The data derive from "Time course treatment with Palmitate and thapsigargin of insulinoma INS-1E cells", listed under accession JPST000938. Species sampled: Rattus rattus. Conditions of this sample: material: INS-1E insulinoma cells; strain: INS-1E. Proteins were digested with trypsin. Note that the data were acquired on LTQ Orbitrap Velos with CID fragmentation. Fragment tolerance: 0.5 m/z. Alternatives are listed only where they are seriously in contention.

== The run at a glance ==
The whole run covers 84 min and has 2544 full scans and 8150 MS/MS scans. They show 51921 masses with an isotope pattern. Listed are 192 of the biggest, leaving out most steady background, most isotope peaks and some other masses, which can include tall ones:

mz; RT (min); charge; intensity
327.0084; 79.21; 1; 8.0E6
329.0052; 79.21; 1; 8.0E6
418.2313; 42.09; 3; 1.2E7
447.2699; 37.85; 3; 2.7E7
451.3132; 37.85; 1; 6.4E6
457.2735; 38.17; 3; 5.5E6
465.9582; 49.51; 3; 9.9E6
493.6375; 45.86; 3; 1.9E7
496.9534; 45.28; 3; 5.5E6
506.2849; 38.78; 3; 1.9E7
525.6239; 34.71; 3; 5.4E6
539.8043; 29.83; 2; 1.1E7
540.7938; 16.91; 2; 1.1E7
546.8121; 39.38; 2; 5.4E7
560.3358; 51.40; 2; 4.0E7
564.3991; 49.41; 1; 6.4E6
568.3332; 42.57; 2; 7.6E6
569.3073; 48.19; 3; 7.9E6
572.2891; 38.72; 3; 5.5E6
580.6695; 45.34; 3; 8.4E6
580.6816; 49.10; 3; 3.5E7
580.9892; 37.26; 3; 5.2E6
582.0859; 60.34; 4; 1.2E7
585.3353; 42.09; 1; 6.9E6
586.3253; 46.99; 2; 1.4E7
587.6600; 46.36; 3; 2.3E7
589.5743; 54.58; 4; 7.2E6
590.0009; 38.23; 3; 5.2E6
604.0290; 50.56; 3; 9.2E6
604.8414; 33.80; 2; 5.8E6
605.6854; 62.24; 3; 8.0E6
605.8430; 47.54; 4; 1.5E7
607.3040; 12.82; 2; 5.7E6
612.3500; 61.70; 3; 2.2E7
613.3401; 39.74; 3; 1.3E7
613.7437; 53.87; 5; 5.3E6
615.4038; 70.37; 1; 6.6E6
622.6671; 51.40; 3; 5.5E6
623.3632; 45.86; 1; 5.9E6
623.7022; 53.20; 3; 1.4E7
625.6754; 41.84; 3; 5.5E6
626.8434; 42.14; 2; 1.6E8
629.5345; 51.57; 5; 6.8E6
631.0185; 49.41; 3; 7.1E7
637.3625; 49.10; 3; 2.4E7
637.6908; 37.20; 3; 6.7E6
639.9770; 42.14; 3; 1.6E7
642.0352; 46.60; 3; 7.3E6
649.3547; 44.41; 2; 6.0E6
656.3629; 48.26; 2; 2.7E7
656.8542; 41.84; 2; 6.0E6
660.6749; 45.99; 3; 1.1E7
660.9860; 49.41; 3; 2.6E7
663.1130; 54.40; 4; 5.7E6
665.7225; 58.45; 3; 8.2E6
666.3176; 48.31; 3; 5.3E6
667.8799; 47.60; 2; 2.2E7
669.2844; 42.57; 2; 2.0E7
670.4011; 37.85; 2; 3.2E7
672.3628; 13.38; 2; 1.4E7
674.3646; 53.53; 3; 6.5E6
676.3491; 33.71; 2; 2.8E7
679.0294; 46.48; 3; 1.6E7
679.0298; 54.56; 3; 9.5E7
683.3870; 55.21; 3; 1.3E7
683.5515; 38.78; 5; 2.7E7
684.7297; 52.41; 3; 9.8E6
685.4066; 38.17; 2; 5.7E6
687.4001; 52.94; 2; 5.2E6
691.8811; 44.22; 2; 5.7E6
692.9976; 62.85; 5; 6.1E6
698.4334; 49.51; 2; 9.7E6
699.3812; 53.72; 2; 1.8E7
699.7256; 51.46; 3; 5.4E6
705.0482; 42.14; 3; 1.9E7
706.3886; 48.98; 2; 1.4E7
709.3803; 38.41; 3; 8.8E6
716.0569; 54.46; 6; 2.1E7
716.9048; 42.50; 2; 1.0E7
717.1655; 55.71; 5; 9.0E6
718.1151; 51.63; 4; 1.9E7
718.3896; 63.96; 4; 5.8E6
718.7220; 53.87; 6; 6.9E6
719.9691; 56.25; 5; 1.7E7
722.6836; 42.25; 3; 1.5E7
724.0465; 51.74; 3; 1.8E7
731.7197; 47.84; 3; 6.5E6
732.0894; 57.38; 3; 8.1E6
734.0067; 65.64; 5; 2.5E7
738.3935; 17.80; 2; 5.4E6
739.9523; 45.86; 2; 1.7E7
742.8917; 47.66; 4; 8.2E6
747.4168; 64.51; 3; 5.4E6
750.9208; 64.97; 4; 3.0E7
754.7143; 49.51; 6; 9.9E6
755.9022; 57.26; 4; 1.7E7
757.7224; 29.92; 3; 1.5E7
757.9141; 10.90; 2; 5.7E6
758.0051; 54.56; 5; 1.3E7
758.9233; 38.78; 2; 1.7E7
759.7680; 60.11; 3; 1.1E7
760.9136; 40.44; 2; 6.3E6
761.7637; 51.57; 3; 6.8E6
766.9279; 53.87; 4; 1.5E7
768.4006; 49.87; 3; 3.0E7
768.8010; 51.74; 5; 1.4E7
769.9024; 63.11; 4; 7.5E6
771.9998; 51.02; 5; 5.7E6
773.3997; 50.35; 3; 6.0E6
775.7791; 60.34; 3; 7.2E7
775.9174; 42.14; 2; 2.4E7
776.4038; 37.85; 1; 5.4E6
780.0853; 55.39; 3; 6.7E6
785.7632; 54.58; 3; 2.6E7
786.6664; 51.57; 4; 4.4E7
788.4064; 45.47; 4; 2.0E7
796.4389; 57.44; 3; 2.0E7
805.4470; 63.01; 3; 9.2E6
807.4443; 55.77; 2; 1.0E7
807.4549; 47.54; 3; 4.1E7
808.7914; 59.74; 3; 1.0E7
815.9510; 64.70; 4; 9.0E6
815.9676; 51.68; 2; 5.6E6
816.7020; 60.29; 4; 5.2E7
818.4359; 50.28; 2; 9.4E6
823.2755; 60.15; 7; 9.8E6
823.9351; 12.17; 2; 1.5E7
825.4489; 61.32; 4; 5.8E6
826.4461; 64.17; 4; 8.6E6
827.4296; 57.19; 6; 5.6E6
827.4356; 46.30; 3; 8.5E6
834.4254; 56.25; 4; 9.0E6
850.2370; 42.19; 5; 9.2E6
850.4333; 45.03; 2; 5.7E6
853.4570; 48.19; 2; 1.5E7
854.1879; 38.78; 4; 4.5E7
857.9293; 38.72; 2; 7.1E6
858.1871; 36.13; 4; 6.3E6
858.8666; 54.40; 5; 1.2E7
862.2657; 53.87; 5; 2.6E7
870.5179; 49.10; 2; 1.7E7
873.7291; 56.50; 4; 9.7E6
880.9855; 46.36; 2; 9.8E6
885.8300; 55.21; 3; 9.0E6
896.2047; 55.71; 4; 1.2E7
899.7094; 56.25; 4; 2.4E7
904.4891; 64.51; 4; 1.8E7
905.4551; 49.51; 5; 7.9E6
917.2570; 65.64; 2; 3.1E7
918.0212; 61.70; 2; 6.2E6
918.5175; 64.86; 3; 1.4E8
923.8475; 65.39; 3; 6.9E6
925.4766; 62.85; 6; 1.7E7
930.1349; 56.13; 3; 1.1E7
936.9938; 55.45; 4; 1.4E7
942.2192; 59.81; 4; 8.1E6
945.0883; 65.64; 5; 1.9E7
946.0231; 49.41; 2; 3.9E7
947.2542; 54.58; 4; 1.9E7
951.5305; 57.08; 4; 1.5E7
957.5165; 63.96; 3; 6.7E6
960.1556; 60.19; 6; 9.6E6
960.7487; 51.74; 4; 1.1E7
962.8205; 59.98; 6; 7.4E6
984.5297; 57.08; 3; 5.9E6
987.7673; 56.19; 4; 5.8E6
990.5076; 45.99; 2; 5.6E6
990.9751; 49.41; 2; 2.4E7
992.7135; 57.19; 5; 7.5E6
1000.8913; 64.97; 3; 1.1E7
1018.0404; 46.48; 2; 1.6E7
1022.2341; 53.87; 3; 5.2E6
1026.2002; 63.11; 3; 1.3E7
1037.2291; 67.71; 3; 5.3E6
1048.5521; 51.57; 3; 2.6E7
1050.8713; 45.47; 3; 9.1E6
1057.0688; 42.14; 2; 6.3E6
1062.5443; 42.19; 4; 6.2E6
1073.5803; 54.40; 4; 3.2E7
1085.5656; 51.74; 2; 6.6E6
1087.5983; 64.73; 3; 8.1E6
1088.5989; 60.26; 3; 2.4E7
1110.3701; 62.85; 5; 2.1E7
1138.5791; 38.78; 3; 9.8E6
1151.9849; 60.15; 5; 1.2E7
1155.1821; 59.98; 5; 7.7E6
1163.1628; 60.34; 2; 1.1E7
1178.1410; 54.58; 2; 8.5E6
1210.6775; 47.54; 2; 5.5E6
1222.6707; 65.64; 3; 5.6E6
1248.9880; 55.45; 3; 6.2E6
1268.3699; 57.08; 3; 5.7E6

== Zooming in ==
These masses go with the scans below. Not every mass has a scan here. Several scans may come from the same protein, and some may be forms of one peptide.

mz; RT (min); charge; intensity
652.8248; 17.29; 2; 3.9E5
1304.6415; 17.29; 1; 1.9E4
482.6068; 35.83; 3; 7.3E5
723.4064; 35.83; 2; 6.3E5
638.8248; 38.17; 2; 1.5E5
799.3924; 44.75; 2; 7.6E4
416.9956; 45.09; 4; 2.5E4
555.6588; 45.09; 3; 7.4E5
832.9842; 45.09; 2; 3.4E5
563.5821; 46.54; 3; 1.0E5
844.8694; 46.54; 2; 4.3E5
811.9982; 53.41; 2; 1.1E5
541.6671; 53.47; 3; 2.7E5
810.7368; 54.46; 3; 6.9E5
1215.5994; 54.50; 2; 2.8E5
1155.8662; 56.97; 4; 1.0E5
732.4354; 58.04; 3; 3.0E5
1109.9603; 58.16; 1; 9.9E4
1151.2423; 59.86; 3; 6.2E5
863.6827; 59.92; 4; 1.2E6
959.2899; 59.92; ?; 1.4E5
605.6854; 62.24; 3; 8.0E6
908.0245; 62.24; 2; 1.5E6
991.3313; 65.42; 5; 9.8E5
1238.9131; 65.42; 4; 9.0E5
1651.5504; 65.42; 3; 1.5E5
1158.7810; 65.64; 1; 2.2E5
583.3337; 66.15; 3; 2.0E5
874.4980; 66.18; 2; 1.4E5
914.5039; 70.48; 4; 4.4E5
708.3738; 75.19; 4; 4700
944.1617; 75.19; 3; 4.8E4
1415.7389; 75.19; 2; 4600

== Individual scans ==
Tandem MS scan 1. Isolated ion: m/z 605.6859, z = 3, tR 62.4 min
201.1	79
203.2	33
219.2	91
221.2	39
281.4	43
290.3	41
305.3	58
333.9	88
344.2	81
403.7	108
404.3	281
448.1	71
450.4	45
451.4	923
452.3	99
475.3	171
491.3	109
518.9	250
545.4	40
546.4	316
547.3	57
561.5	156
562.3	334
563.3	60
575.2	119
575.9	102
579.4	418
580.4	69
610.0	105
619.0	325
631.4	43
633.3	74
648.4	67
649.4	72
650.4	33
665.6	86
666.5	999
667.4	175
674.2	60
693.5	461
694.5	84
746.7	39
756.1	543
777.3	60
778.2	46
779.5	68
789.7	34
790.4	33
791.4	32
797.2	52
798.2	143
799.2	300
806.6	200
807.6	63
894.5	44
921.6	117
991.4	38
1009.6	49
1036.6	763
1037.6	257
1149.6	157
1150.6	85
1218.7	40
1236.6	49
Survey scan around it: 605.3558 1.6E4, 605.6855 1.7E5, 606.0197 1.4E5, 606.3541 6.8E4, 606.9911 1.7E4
Suggested sequence: [iTRAQ8plex]-VAAFLDDLSQK[iTRAQ8plex] - 99%
Protein: Neurolysin, mitochondrial (Nln, P42676, Rattus norvegicus)
Peak identities:
ion	m/z
y2^2	290.3
y3^2	333.9
b5^2	403.7
b1	404.3
y1	451.4
y1 isotope	452.3
b2	475.3
b7^2	518.9
b3	546.4
b3 isotope	547.3
y2-18	561.5
b8^2	575.2
y2	579.4
y2 isotope	580.4
b9-18^2	610.0
b9^2	619.0
y3-18	648.4
y3-17	649.4
y3-17 isotope	650.4
y3	666.5
y3 isotope	667.4
b4	693.5
b4 isotope	694.5
y4	779.5
b5	806.6
b5 isotope	807.6
y5	894.5
b6	921.6
y6	1009.6
b7	1036.6
b7 isotope	1037.6
b8	1149.6
b8 isotope	1150.6
b9-18	1218.7
b9	1236.6

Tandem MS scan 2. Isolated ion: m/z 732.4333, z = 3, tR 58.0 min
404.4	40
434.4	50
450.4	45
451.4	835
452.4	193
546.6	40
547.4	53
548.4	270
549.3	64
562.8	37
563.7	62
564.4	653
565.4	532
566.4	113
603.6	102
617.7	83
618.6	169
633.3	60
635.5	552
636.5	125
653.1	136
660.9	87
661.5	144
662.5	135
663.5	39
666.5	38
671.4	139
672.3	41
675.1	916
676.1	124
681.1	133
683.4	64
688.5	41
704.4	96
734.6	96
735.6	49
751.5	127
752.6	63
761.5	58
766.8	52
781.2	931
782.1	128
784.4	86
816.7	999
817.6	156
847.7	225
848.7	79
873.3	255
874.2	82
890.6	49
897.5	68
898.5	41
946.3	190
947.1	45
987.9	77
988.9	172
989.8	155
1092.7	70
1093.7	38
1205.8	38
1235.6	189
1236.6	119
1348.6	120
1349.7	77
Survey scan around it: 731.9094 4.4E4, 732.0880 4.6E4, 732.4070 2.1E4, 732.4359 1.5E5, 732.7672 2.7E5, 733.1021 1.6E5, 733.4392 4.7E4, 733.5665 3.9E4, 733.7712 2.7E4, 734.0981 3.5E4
Suggested sequence: [iTRAQ8plex]-FIPNTDDQIIVALK[iTRAQ8plex] - 99%
Protein: Soluble calcium-activated nucleotidase 1 (Cant1, Q8K4Y7, Rattus norvegicus)
Peak identities:
ion	m/z
y1	451.4
y2	564.4
b8^2	618.6
y3	635.5
y3 isotope	636.5
b9^2	675.1
y4	734.6
y4 isotope	735.6
b11^2	781.2
b12^2	816.7
y5	847.7
y5 isotope	848.7
b13^2	873.3
b8	1235.6
b8 isotope	1236.6
b9	1348.6
b9 isotope	1349.7

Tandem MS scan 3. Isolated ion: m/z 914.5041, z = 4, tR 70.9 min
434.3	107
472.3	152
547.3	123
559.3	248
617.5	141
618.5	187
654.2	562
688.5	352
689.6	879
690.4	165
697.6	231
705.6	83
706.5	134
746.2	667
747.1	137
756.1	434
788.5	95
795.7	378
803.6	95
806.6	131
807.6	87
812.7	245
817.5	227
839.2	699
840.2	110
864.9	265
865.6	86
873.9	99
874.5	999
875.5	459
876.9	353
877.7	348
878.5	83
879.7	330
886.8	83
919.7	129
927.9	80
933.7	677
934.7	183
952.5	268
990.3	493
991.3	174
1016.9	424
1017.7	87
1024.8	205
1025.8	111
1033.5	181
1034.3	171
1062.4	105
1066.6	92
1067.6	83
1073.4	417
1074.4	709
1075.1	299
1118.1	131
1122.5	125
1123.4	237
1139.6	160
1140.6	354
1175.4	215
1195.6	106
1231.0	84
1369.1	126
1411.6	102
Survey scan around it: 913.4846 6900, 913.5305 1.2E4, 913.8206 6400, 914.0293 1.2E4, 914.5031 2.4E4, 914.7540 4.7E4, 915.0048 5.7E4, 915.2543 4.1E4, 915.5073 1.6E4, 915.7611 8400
Suggested sequence: [iTRAQ8plex]-EIASTLM[Oxidation]ESEVLEILSVLAK[iTRAQ8plex]GEESPVTR - 99%
Protein: Protein unc-45 homolog A (Unc45a, Q32PZ3, Rattus norvegicus)
Peak identities:
ion	m/z
b1	434.3
y4	472.3
b2	547.3
y5	559.3
b3	618.5
y9^2	654.2
y6	688.5
y10^2	689.6
b4	705.6
y11^2	746.2
b5-18	788.5
y12^2	795.7
b5	806.6
b5 isotope	807.6
y7	817.5
y13^2	839.2
y8	874.5
y8 isotope	875.5
b6	919.7
b14^2	933.7
y15^2	952.5
b15^2	990.3
y16^2	1016.9
b16-18^2	1024.8
b7	1066.6
y17^2	1073.4
b17-18^2	1074.4
b18^2	1139.6
b19^2	1175.4
b8	1195.6
y20^2	1231.0
y22^2	1369.1

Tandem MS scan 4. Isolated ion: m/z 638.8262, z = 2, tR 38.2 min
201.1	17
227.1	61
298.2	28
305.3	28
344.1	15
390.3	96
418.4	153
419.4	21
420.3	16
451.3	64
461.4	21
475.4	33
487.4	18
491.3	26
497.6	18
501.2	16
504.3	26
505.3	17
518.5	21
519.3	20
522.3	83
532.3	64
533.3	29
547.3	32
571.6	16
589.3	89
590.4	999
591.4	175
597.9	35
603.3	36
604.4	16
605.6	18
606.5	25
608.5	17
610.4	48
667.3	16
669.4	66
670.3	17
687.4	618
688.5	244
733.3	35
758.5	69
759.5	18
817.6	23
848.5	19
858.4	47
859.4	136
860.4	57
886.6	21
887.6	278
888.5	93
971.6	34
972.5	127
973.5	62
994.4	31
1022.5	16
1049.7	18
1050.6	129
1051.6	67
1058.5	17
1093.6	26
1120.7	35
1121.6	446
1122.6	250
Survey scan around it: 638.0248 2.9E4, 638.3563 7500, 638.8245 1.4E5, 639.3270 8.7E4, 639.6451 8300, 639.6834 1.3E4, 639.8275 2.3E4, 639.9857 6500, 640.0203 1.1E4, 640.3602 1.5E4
Suggested sequence: [iTRAQ8plex]-LGDPAEYAH - 99%
Protein: 3-hydroxyacyl-CoA dehydrogenase type-2 (Hsd17b10, O70351, Rattus norvegicus)
Peak identities:
ion	m/z
y2	227.1
y3	390.3
b1	418.4
b1 isotope	419.4
b2	475.4
y5	590.4
y5 isotope	591.4
y6	687.4
y6 isotope	688.5
b5	758.5
b5 isotope	759.5
y8	859.4
y8 isotope	860.4
b6	887.6
b6 isotope	888.5
b7	1050.6
b7 isotope	1051.6
b8	1121.6
b8 isotope	1122.6

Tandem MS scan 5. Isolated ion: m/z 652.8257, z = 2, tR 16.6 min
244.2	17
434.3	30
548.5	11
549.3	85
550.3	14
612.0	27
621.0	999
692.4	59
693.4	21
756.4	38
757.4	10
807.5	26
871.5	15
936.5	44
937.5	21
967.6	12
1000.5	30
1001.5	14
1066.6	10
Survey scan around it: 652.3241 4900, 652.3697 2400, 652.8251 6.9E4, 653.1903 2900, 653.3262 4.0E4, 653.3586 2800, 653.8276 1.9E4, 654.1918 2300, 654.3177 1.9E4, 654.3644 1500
Suggested sequence: [iTRAQ8plex]-EDM[Oxidation]TYAVR - 90%
Protein: Serine/arginine-rich splicing factor 1 (Srsf1, A0A8I6GMR8, Rattus norvegicus)
Peak identities:
ion	m/z
b1	434.3
b2	549.3
b2 isotope	550.3
y6	756.4
y6 isotope	757.4

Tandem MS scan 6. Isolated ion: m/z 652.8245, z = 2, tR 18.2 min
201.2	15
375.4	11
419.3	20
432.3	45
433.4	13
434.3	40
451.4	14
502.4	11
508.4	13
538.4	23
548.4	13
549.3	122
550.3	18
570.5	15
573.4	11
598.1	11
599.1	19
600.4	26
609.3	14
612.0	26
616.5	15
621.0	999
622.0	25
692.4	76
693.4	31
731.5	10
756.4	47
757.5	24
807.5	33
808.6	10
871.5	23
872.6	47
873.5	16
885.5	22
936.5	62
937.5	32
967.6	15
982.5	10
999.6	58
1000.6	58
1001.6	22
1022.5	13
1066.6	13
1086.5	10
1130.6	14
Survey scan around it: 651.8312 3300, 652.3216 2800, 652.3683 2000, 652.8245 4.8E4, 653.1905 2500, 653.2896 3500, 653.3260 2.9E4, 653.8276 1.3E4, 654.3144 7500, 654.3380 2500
Same precursor as scan 5, but 2 min later. The peaks in common include that scan's b1, b2 and y6.
Suggested sequence: [iTRAQ8plex]-EDM[Oxidation]TYAVR - 90%
Protein: Serine/arginine-rich splicing factor 1 (Srsf1, A0A8I6GMR8, Rattus norvegicus)
Peak identities:
ion	m/z
b1	434.3
b2	549.3
b2 isotope	550.3
y6	756.4
y6 isotope	757.5
y7	871.5

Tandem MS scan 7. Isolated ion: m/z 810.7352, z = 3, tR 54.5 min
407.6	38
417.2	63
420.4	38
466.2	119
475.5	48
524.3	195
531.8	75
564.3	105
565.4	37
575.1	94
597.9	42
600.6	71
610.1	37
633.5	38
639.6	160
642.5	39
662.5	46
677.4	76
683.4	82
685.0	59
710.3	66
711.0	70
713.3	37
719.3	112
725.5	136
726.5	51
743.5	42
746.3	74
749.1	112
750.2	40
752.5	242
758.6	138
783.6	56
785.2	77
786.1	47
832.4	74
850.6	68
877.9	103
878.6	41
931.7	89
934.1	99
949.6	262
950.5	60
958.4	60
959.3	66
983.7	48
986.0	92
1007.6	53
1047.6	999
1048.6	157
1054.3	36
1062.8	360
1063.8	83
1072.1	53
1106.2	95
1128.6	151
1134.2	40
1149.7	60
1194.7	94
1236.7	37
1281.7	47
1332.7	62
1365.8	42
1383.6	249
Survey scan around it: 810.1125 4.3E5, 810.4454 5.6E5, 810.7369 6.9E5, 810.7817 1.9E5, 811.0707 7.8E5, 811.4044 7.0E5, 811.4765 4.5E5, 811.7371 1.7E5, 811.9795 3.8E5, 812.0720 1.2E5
Suggested sequence: [iTRAQ8plex]-DGGAGSTVLSSM[Oxidation]PC[Carbamidomethyl]LLM[Oxidation]ELR - 99%
Protein: Uncharacterized protein RGD1308601_predicted (Ark2n, A6KMV4, Rattus norvegicus)
Peak identities:
ion	m/z
y3	417.2
b1	420.4
y8^2	524.3
y4	564.3
y4 isotope	565.4
b10^2	575.1
y9^2	597.9
b5	662.5
y5	677.4
b12-18^2	683.4
y11^2	685.0
b7	850.6
b15^2	877.9
b8-18	931.7
b16^2	934.1
b8	949.6
b17^2	1007.6
y8	1047.6
y8 isotope	1048.6
b9	1062.8
b9 isotope	1063.8
b18^2	1072.1
b19^2	1128.6
b10	1149.7
y9	1194.7
b11	1236.7
y10	1281.7
b12-18	1365.8
b12	1383.6

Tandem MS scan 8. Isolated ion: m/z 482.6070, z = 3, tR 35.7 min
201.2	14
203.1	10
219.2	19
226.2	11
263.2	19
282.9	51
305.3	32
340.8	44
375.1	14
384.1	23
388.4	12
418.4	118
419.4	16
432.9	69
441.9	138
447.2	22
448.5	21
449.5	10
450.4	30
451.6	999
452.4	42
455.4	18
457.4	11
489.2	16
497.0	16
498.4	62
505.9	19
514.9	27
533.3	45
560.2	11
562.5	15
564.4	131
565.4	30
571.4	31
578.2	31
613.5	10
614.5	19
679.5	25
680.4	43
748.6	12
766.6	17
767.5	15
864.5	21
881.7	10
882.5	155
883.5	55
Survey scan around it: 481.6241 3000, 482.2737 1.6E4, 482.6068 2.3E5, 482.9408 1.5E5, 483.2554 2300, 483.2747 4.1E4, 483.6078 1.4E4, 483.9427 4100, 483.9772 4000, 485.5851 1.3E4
Suggested sequence: [iTRAQ8plex]-LDM[Oxidation]SDLK[iTRAQ8plex] - 99%
Protein: Acyl-CoA desaturase 1 (Scd1, P07308, Rattus norvegicus) (or a close relative)
Peak identities:
ion	m/z
y2^2	282.9
b1	418.4
b1 isotope	419.4
b5-18^2	432.9
b5^2	441.9
y5-18^2	448.5
y1	451.6
y1 isotope	452.4
b6^2	498.4
y6^2	514.9
b2	533.3
y2	564.4
y2 isotope	565.4
y3	679.5
b3	680.4
y4	766.6
b5-18	864.5
b5	882.5
b5 isotope	883.5

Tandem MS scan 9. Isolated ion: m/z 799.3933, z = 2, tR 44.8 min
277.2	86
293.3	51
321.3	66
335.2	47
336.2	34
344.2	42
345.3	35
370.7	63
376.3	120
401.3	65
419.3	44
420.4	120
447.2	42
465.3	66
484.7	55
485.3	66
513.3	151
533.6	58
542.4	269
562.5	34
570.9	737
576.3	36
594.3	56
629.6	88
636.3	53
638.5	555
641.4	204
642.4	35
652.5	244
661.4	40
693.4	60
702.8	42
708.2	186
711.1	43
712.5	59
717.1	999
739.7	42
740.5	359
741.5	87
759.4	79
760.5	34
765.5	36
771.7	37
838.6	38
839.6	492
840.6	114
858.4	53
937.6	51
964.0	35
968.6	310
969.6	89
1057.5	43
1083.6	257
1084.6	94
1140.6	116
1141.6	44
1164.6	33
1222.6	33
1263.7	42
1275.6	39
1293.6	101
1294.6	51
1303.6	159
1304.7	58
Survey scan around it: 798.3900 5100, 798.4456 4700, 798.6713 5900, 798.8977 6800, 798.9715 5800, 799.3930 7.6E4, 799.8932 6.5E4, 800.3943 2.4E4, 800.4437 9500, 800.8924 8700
Suggested sequence: [iTRAQ8plex]-AHQVVEDGYEF - 99%
Protein: Serine/threonine-protein phosphatase PP1-alpha catalytic subunit (Ppp1ca, P62138, Rattus norvegicus) (or a close relative)
Peak identities:
ion	m/z
y2-18	277.2
b1	376.3
b5^2	420.4
a2	485.3
b2	513.3
b7^2	542.4
b8^2	570.9
b3	641.4
b3 isotope	642.4
b9^2	652.5
a4	712.5
b10^2	717.1
b4	740.5
b4 isotope	741.5
y6	759.4
y6 isotope	760.5
b5	839.6
b5 isotope	840.6
y7	858.4
b6	968.6
b6 isotope	969.6
b7	1083.6
b7 isotope	1084.6
b8	1140.6
b8 isotope	1141.6
y10	1222.6
b9	1303.6
b9 isotope	1304.7

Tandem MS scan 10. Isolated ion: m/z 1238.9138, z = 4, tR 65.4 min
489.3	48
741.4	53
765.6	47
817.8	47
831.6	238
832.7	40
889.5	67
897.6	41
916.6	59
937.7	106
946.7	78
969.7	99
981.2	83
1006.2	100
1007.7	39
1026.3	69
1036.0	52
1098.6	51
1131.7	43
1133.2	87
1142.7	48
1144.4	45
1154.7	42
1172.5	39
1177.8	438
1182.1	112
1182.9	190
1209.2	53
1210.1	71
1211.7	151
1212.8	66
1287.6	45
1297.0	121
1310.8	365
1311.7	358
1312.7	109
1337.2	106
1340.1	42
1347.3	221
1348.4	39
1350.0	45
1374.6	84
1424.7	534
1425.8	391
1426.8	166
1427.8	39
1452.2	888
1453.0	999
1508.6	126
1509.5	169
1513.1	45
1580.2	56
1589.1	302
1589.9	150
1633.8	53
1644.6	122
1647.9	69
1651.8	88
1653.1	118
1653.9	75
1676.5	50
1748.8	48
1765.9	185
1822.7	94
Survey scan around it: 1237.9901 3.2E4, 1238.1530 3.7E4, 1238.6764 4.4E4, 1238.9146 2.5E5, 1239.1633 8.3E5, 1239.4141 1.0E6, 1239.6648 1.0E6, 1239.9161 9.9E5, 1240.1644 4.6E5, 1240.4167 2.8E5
Suggested sequence: [iTRAQ8plex]-LALYTAC[Carbamidomethyl]GGVNPQQC[Carbamidomethyl]LPITLDVGTENEELLK[iTRAQ8plex]DPLYIGLR - 90%
Protein: NADP-dependent malic enzyme (Me1, P13697, Rattus norvegicus)
Peak identities:
ion	m/z
b2	489.3
b4	765.6
y7	831.6
y7 isotope	832.7
b6	937.7
y8	946.7
b15^2	969.7
y24^3	1006.2
b8	1154.7
b19^2 or y18^2	1182.1
b9	1211.7
b9 isotope	1212.8
b10	1310.8
b10 isotope	1311.7
b11 or b24^2	1424.7
y23^2	1452.2
y24^2	1508.6

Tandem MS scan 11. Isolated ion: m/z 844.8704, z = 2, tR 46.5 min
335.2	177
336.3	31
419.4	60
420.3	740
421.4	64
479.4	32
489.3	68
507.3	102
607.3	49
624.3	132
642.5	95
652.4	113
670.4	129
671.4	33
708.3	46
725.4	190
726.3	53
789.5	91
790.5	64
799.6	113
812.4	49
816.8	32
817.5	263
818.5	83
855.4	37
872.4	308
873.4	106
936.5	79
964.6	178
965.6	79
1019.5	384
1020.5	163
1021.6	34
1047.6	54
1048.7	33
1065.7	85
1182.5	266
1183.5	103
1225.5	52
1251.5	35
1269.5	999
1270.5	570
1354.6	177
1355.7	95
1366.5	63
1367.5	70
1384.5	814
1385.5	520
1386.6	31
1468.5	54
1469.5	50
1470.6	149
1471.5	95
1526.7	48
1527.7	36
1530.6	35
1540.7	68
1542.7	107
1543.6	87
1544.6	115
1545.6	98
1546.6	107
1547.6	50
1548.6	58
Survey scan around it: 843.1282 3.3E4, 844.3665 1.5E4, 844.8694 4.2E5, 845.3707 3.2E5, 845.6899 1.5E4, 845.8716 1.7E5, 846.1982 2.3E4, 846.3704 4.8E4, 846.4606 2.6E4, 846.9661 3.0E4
Suggested sequence: [iTRAQ8plex]-DSYFFTC[Carbamidomethyl]EC[Carbamidomethyl]R - 99%
Protein: N-lysine methyltransferase SMYD2 (Smyd2, Q7M6Z3, Rattus norvegicus)
Peak identities:
ion	m/z
y2	335.2
b1	420.3
b1 isotope	421.4
a2	479.4
b2-18	489.3
b2	507.3
y4-17	607.3
y4	624.3
a3	642.5
b3-18	652.4
b3	670.4
b3 isotope	671.4
y5-17	708.3
y5	725.4
y5 isotope	726.3
a4	789.5
b4-18	799.6
b4	817.5
b4 isotope	818.5
y6-17	855.4
y6	872.4
y6 isotope	873.4
a5	936.5
b5	964.6
b5 isotope	965.6
y7	1019.5
y7 isotope	1020.5
b6-18	1047.6
b6-18 isotope	1048.7
b6	1065.7
y8	1182.5
y8 isotope	1183.5
b7	1225.5
y9-18	1251.5
y9	1269.5
y9 isotope	1270.5
b8	1354.6
b8 isotope	1355.7

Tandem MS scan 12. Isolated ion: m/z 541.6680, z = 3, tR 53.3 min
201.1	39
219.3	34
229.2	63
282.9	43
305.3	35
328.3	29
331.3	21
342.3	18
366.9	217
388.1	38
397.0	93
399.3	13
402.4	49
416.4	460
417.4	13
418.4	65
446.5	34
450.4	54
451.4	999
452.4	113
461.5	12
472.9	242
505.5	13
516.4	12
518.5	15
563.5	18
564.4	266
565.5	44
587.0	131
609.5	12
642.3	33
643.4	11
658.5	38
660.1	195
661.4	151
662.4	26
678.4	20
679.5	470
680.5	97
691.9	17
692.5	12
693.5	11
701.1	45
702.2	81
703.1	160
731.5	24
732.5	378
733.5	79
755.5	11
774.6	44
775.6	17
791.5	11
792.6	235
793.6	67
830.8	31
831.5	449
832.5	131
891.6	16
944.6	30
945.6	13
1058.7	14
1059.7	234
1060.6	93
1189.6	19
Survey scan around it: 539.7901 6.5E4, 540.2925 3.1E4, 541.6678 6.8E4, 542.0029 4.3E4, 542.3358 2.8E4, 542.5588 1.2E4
Suggested sequence: [iTRAQ8plex]-LDQAVLDLK[iTRAQ8plex] - 99%
Protein: Protein unc-45 homolog A (Unc45a, Q32PZ3, Rattus norvegicus)
Peak identities:
ion	m/z
y2^2	282.9
b4^2	366.9
y4^2	397.0
b5^2	416.4
b1	418.4
y5^2	446.5
y1	451.4
y1 isotope	452.4
b6^2 or y6-18^2	472.9
y2	564.4
y2 isotope	565.5
b8^2	587.0
b3	661.4
y3	679.5
y3 isotope	680.5
b4	732.5
b4 isotope	733.5
y4-18	774.6
y4-18 isotope	775.6
y4	792.6
y4 isotope	793.6
b5	831.5
b5 isotope	832.5
y5	891.6
b6	944.6
b6 isotope	945.6
b7	1059.7
b7 isotope	1060.6

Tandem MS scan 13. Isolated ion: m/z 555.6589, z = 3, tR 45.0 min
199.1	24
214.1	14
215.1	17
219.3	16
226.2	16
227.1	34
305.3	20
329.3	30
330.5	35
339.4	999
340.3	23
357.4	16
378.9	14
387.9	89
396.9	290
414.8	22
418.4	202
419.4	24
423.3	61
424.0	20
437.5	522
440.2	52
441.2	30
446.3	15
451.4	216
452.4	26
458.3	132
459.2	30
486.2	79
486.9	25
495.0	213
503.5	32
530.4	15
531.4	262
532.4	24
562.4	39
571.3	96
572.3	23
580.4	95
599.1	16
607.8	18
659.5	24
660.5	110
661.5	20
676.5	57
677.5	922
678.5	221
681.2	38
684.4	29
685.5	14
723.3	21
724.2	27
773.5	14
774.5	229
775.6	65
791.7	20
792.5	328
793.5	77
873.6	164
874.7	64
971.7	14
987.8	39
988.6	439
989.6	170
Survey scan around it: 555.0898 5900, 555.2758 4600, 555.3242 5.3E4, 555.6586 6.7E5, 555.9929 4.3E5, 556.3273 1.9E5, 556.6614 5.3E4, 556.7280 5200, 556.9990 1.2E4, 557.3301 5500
Suggested sequence: [iTRAQ8plex]-LIENVDPEK[iTRAQ8plex] - 99%
Protein: Gamma-soluble NSF attachment protein (Napg, A6IXL2, Rattus norvegicus)
Peak identities:
ion	m/z
y3^2	339.4
b4^2 or y4-18^2	387.9
y4^2	396.9
b1	418.4
b1 isotope	419.4
b5^2	437.5
y1	451.4
y1 isotope	452.4
b6^2	495.0
b2	531.4
b2 isotope	532.4
y2-18	562.4
y2	580.4
y3-18	659.5
b3	660.5
b3 isotope	661.5
y3	677.5
y3 isotope	678.5
b4	774.5
b4 isotope	775.6
y4	792.5
y4 isotope	793.5
b5	873.6
b5 isotope	874.7
b6	988.6
b6 isotope	989.6

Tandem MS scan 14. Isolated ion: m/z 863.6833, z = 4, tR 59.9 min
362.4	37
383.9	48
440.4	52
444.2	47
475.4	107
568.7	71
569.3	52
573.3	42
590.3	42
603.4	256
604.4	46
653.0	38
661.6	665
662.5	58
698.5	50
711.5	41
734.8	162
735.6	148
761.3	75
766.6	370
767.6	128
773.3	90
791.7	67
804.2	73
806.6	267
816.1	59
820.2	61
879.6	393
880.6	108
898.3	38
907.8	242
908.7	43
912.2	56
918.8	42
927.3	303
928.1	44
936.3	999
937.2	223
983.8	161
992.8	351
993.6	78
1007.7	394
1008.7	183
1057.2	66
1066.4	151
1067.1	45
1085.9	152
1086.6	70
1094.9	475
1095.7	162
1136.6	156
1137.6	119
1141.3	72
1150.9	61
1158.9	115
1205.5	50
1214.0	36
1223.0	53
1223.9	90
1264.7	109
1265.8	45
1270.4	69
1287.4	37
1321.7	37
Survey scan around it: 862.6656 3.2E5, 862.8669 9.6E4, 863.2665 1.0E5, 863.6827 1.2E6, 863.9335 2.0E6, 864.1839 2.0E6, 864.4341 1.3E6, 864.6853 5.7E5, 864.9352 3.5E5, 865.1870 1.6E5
Suggested sequence: [iTRAQ8plex]-GIQYLQEQGM[Oxidation]LGTTPEDIAQFLHQEER - 99%
Protein: Brefeldin A-inhibited guanine nucleotide-exchange protein 1 (Arfgef1, D4A631, Rattus norvegicus)
Peak identities:
ion	m/z
b1	362.4
b2	475.4
b3	603.4
b3 isotope	604.4
b9^2	661.6
y5	698.5
b4	766.6
b4 isotope	767.6
y13^2	806.6
b5	879.6
b5 isotope	880.6
y15^2	907.8
y16^2	936.3
y17^2	992.8
b6	1007.7
b6 isotope	1008.7
y18^2	1066.4
y8	1086.6
y19^2	1094.9
b7	1136.6
b7 isotope	1137.6
y20^2	1158.9
y21^2	1223.0
b8	1264.7
b8 isotope	1265.8

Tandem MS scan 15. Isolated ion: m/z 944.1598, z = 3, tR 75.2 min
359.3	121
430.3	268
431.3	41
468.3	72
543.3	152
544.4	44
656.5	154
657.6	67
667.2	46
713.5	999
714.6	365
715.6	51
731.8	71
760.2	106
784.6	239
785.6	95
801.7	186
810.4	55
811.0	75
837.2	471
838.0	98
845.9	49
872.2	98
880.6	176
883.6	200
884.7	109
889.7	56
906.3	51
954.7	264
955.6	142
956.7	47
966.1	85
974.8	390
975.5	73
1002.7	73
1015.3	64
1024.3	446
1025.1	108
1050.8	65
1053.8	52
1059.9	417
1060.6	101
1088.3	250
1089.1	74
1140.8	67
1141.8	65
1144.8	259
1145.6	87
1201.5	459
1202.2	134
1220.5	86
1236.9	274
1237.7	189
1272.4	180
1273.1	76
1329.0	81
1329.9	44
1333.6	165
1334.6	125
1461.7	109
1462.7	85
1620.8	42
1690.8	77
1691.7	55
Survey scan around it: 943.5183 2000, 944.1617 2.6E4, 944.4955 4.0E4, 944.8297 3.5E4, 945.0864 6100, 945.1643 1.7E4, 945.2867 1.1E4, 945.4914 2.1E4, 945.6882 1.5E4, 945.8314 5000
Suggested sequence: [iTRAQ8plex]-YC[Carbamidomethyl]TFNDDIQGTASVAVAGLLAALR - 99%
Protein: NADP-dependent malic enzyme (Me1, P13697, Rattus norvegicus)
Peak identities:
ion	m/z
y3	359.3
y4	430.3
y4 isotope	431.3
b1	468.3
y5	543.3
y5 isotope	544.4
y6	656.5
y6 isotope	657.6
y7	713.5
y7 isotope	714.6
y8	784.6
y8 isotope	785.6
b12-18^2	837.2
b12^2	845.9
b13-18^2	880.6
y9	883.6
y9 isotope	884.7
b13^2	889.7
y10	954.7
y10 isotope	955.6
b15^2	974.8
b16^2	1024.3
b17-18^2	1050.8
y11	1053.8
b17^2	1059.9
b18^2	1088.3
y12	1140.8
b19^2	1144.8
b20^2	1201.5
b7	1220.5
b21^2	1236.9
b22^2	1272.4
b23^2	1329.0
b8	1333.6
b8 isotope	1334.6
b9	1461.7
b9 isotope	1462.7
b12	1690.8
b12 isotope	1691.7

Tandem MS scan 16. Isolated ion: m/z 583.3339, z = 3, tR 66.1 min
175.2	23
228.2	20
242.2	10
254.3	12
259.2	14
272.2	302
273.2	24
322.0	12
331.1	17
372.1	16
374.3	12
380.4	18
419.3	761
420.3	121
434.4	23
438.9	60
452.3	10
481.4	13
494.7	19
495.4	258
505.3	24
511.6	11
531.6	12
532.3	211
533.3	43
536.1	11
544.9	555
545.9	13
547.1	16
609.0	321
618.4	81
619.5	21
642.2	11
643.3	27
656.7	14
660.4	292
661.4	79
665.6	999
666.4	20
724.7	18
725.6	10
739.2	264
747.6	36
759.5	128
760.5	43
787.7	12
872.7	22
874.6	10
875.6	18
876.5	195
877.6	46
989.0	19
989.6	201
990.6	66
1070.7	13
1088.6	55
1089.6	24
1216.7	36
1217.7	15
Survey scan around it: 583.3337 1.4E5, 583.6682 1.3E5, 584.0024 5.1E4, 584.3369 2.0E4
Suggested sequence: [iTRAQ8plex]-EAIEELVQLFPR - 99%
Protein: Serine/threonine kinase 19 (AABR07044389.1, A0A8I6AJX3, Rattus norvegicus)
Peak identities:
ion	m/z
y1	175.2
y2	272.2
y3	419.3
y3 isotope	420.3
b1	434.4
b5^2	438.9
b6^2	495.4
b2	505.3
y4	532.3
y4 isotope	533.3
b7^2	544.9
b8^2	609.0
b3	618.4
b3 isotope	619.5
y5-17	643.3
y5	660.4
y5 isotope	661.4
b9^2	665.6
b10^2	739.2
b4	747.6
y6	759.5
y6 isotope	760.5
y7	872.7
b5	876.5
b5 isotope	877.6
b6	989.6
b6 isotope	990.6
b7	1088.6
b7 isotope	1089.6
b8	1216.7
b8 isotope	1217.7

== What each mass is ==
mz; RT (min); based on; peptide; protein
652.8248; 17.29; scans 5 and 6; [iTRAQ8plex]-EDM[Oxidation]TYAVR; Srsf1
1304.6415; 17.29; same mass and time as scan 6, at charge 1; [iTRAQ8plex]-EDM[Oxidation]TYAVR; Srsf1
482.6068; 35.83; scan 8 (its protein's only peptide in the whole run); [iTRAQ8plex]-LDM[Oxidation]SDLK[iTRAQ8plex]; Scd1 (or a close relative) (rests on one peptide)
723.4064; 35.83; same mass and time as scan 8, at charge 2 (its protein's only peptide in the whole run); [iTRAQ8plex]-LDM[Oxidation]SDLK[iTRAQ8plex]; Scd1 (or a close relative) (rests on one peptide)
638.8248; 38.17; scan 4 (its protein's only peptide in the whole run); [iTRAQ8plex]-LGDPAEYAH; Hsd17b10 (rests on one peptide)
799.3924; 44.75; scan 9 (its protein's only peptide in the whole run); [iTRAQ8plex]-AHQVVEDGYEF; Ppp1ca (or a close relative) (rests on one peptide)
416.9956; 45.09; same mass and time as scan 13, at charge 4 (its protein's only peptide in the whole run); [iTRAQ8plex]-LIENVDPEK[iTRAQ8plex]; Napg (rests on one peptide)
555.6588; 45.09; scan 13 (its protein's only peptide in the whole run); [iTRAQ8plex]-LIENVDPEK[iTRAQ8plex]; Napg (rests on one peptide)
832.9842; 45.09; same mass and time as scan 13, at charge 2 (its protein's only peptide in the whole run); [iTRAQ8plex]-LIENVDPEK[iTRAQ8plex]; Napg (rests on one peptide)
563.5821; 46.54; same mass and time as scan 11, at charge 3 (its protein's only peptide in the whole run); [iTRAQ8plex]-DSYFFTC[Carbamidomethyl]EC[Carbamidomethyl]R; Smyd2 (rests on one peptide)
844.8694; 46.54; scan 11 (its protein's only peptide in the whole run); [iTRAQ8plex]-DSYFFTC[Carbamidomethyl]EC[Carbamidomethyl]R; Smyd2 (rests on one peptide)
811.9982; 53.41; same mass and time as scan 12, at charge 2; [iTRAQ8plex]-LDQAVLDLK[iTRAQ8plex]; Unc45a
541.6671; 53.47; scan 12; [iTRAQ8plex]-LDQAVLDLK[iTRAQ8plex]; Unc45a
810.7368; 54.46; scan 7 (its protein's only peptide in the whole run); [iTRAQ8plex]-DGGAGSTVLSSM[Oxidation]PC[Carbamidomethyl]LLM[Oxidation]ELR; Ark2n (rests on one peptide)
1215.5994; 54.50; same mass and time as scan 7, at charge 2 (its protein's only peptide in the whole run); [iTRAQ8plex]-DGGAGSTVLSSM[Oxidation]PC[Carbamidomethyl]LLM[Oxidation]ELR; Ark2n (rests on one peptide)
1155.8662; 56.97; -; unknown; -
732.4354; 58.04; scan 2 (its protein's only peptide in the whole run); [iTRAQ8plex]-FIPNTDDQIIVALK[iTRAQ8plex]; Cant1 (rests on one peptide)
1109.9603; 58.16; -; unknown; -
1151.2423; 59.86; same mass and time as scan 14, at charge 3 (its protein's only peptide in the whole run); [iTRAQ8plex]-GIQYLQEQGM[Oxidation]LGTTPEDIAQFLHQEER; Arfgef1 (rests on one peptide)
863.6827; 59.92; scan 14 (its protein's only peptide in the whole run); [iTRAQ8plex]-GIQYLQEQGM[Oxidation]LGTTPEDIAQFLHQEER; Arfgef1 (rests on one peptide)
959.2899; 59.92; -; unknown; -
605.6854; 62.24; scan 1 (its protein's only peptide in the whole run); [iTRAQ8plex]-VAAFLDDLSQK[iTRAQ8plex]; Nln (rests on one peptide)
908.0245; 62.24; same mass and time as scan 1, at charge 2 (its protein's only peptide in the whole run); [iTRAQ8plex]-VAAFLDDLSQK[iTRAQ8plex]; Nln (rests on one peptide)
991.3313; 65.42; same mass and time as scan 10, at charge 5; [iTRAQ8plex]-LALYTAC[Carbamidomethyl]GGVNPQQC[Carbamidomethyl]LPITLDVGTENEELLK[iTRAQ8plex]DPLYIGLR; Me1
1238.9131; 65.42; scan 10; [iTRAQ8plex]-LALYTAC[Carbamidomethyl]GGVNPQQC[Carbamidomethyl]LPITLDVGTENEELLK[iTRAQ8plex]DPLYIGLR; Me1
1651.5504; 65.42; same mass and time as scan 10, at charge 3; [iTRAQ8plex]-LALYTAC[Carbamidomethyl]GGVNPQQC[Carbamidomethyl]LPITLDVGTENEELLK[iTRAQ8plex]DPLYIGLR; Me1
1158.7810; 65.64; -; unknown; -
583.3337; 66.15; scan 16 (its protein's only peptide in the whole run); [iTRAQ8plex]-EAIEELVQLFPR; Serine/threonine kinase 19 (A0A8I6AJX3) (rests on one peptide)
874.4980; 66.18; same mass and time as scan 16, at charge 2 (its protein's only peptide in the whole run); [iTRAQ8plex]-EAIEELVQLFPR; Serine/threonine kinase 19 (A0A8I6AJX3) (rests on one peptide)
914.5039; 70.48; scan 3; [iTRAQ8plex]-EIASTLM[Oxidation]ESEVLEILSVLAK[iTRAQ8plex]GEESPVTR; Unc45a
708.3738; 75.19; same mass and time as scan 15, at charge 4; [iTRAQ8plex]-YC[Carbamidomethyl]TFNDDIQGTASVAVAGLLAALR; Me1
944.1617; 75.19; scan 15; [iTRAQ8plex]-YC[Carbamidomethyl]TFNDDIQGTASVAVAGLLAALR; Me1
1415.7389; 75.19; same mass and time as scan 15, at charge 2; [iTRAQ8plex]-YC[Carbamidomethyl]TFNDDIQGTASVAVAGLLAALR; Me1

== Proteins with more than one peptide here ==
- Scans 3 and 12: 2 peptides of Protein unc-45 homolog A (Unc45a, Q32PZ3, Rattus norvegicus). These scans cover residues 108-116 and 895-922 of its 944 residues.
- Scans 10 and 15: 2 peptides of NADP-dependent malic enzyme (Me1, P13697, Rattus norvegicus). These scans cover residues 174-212 and 263-286 of its 572 residues.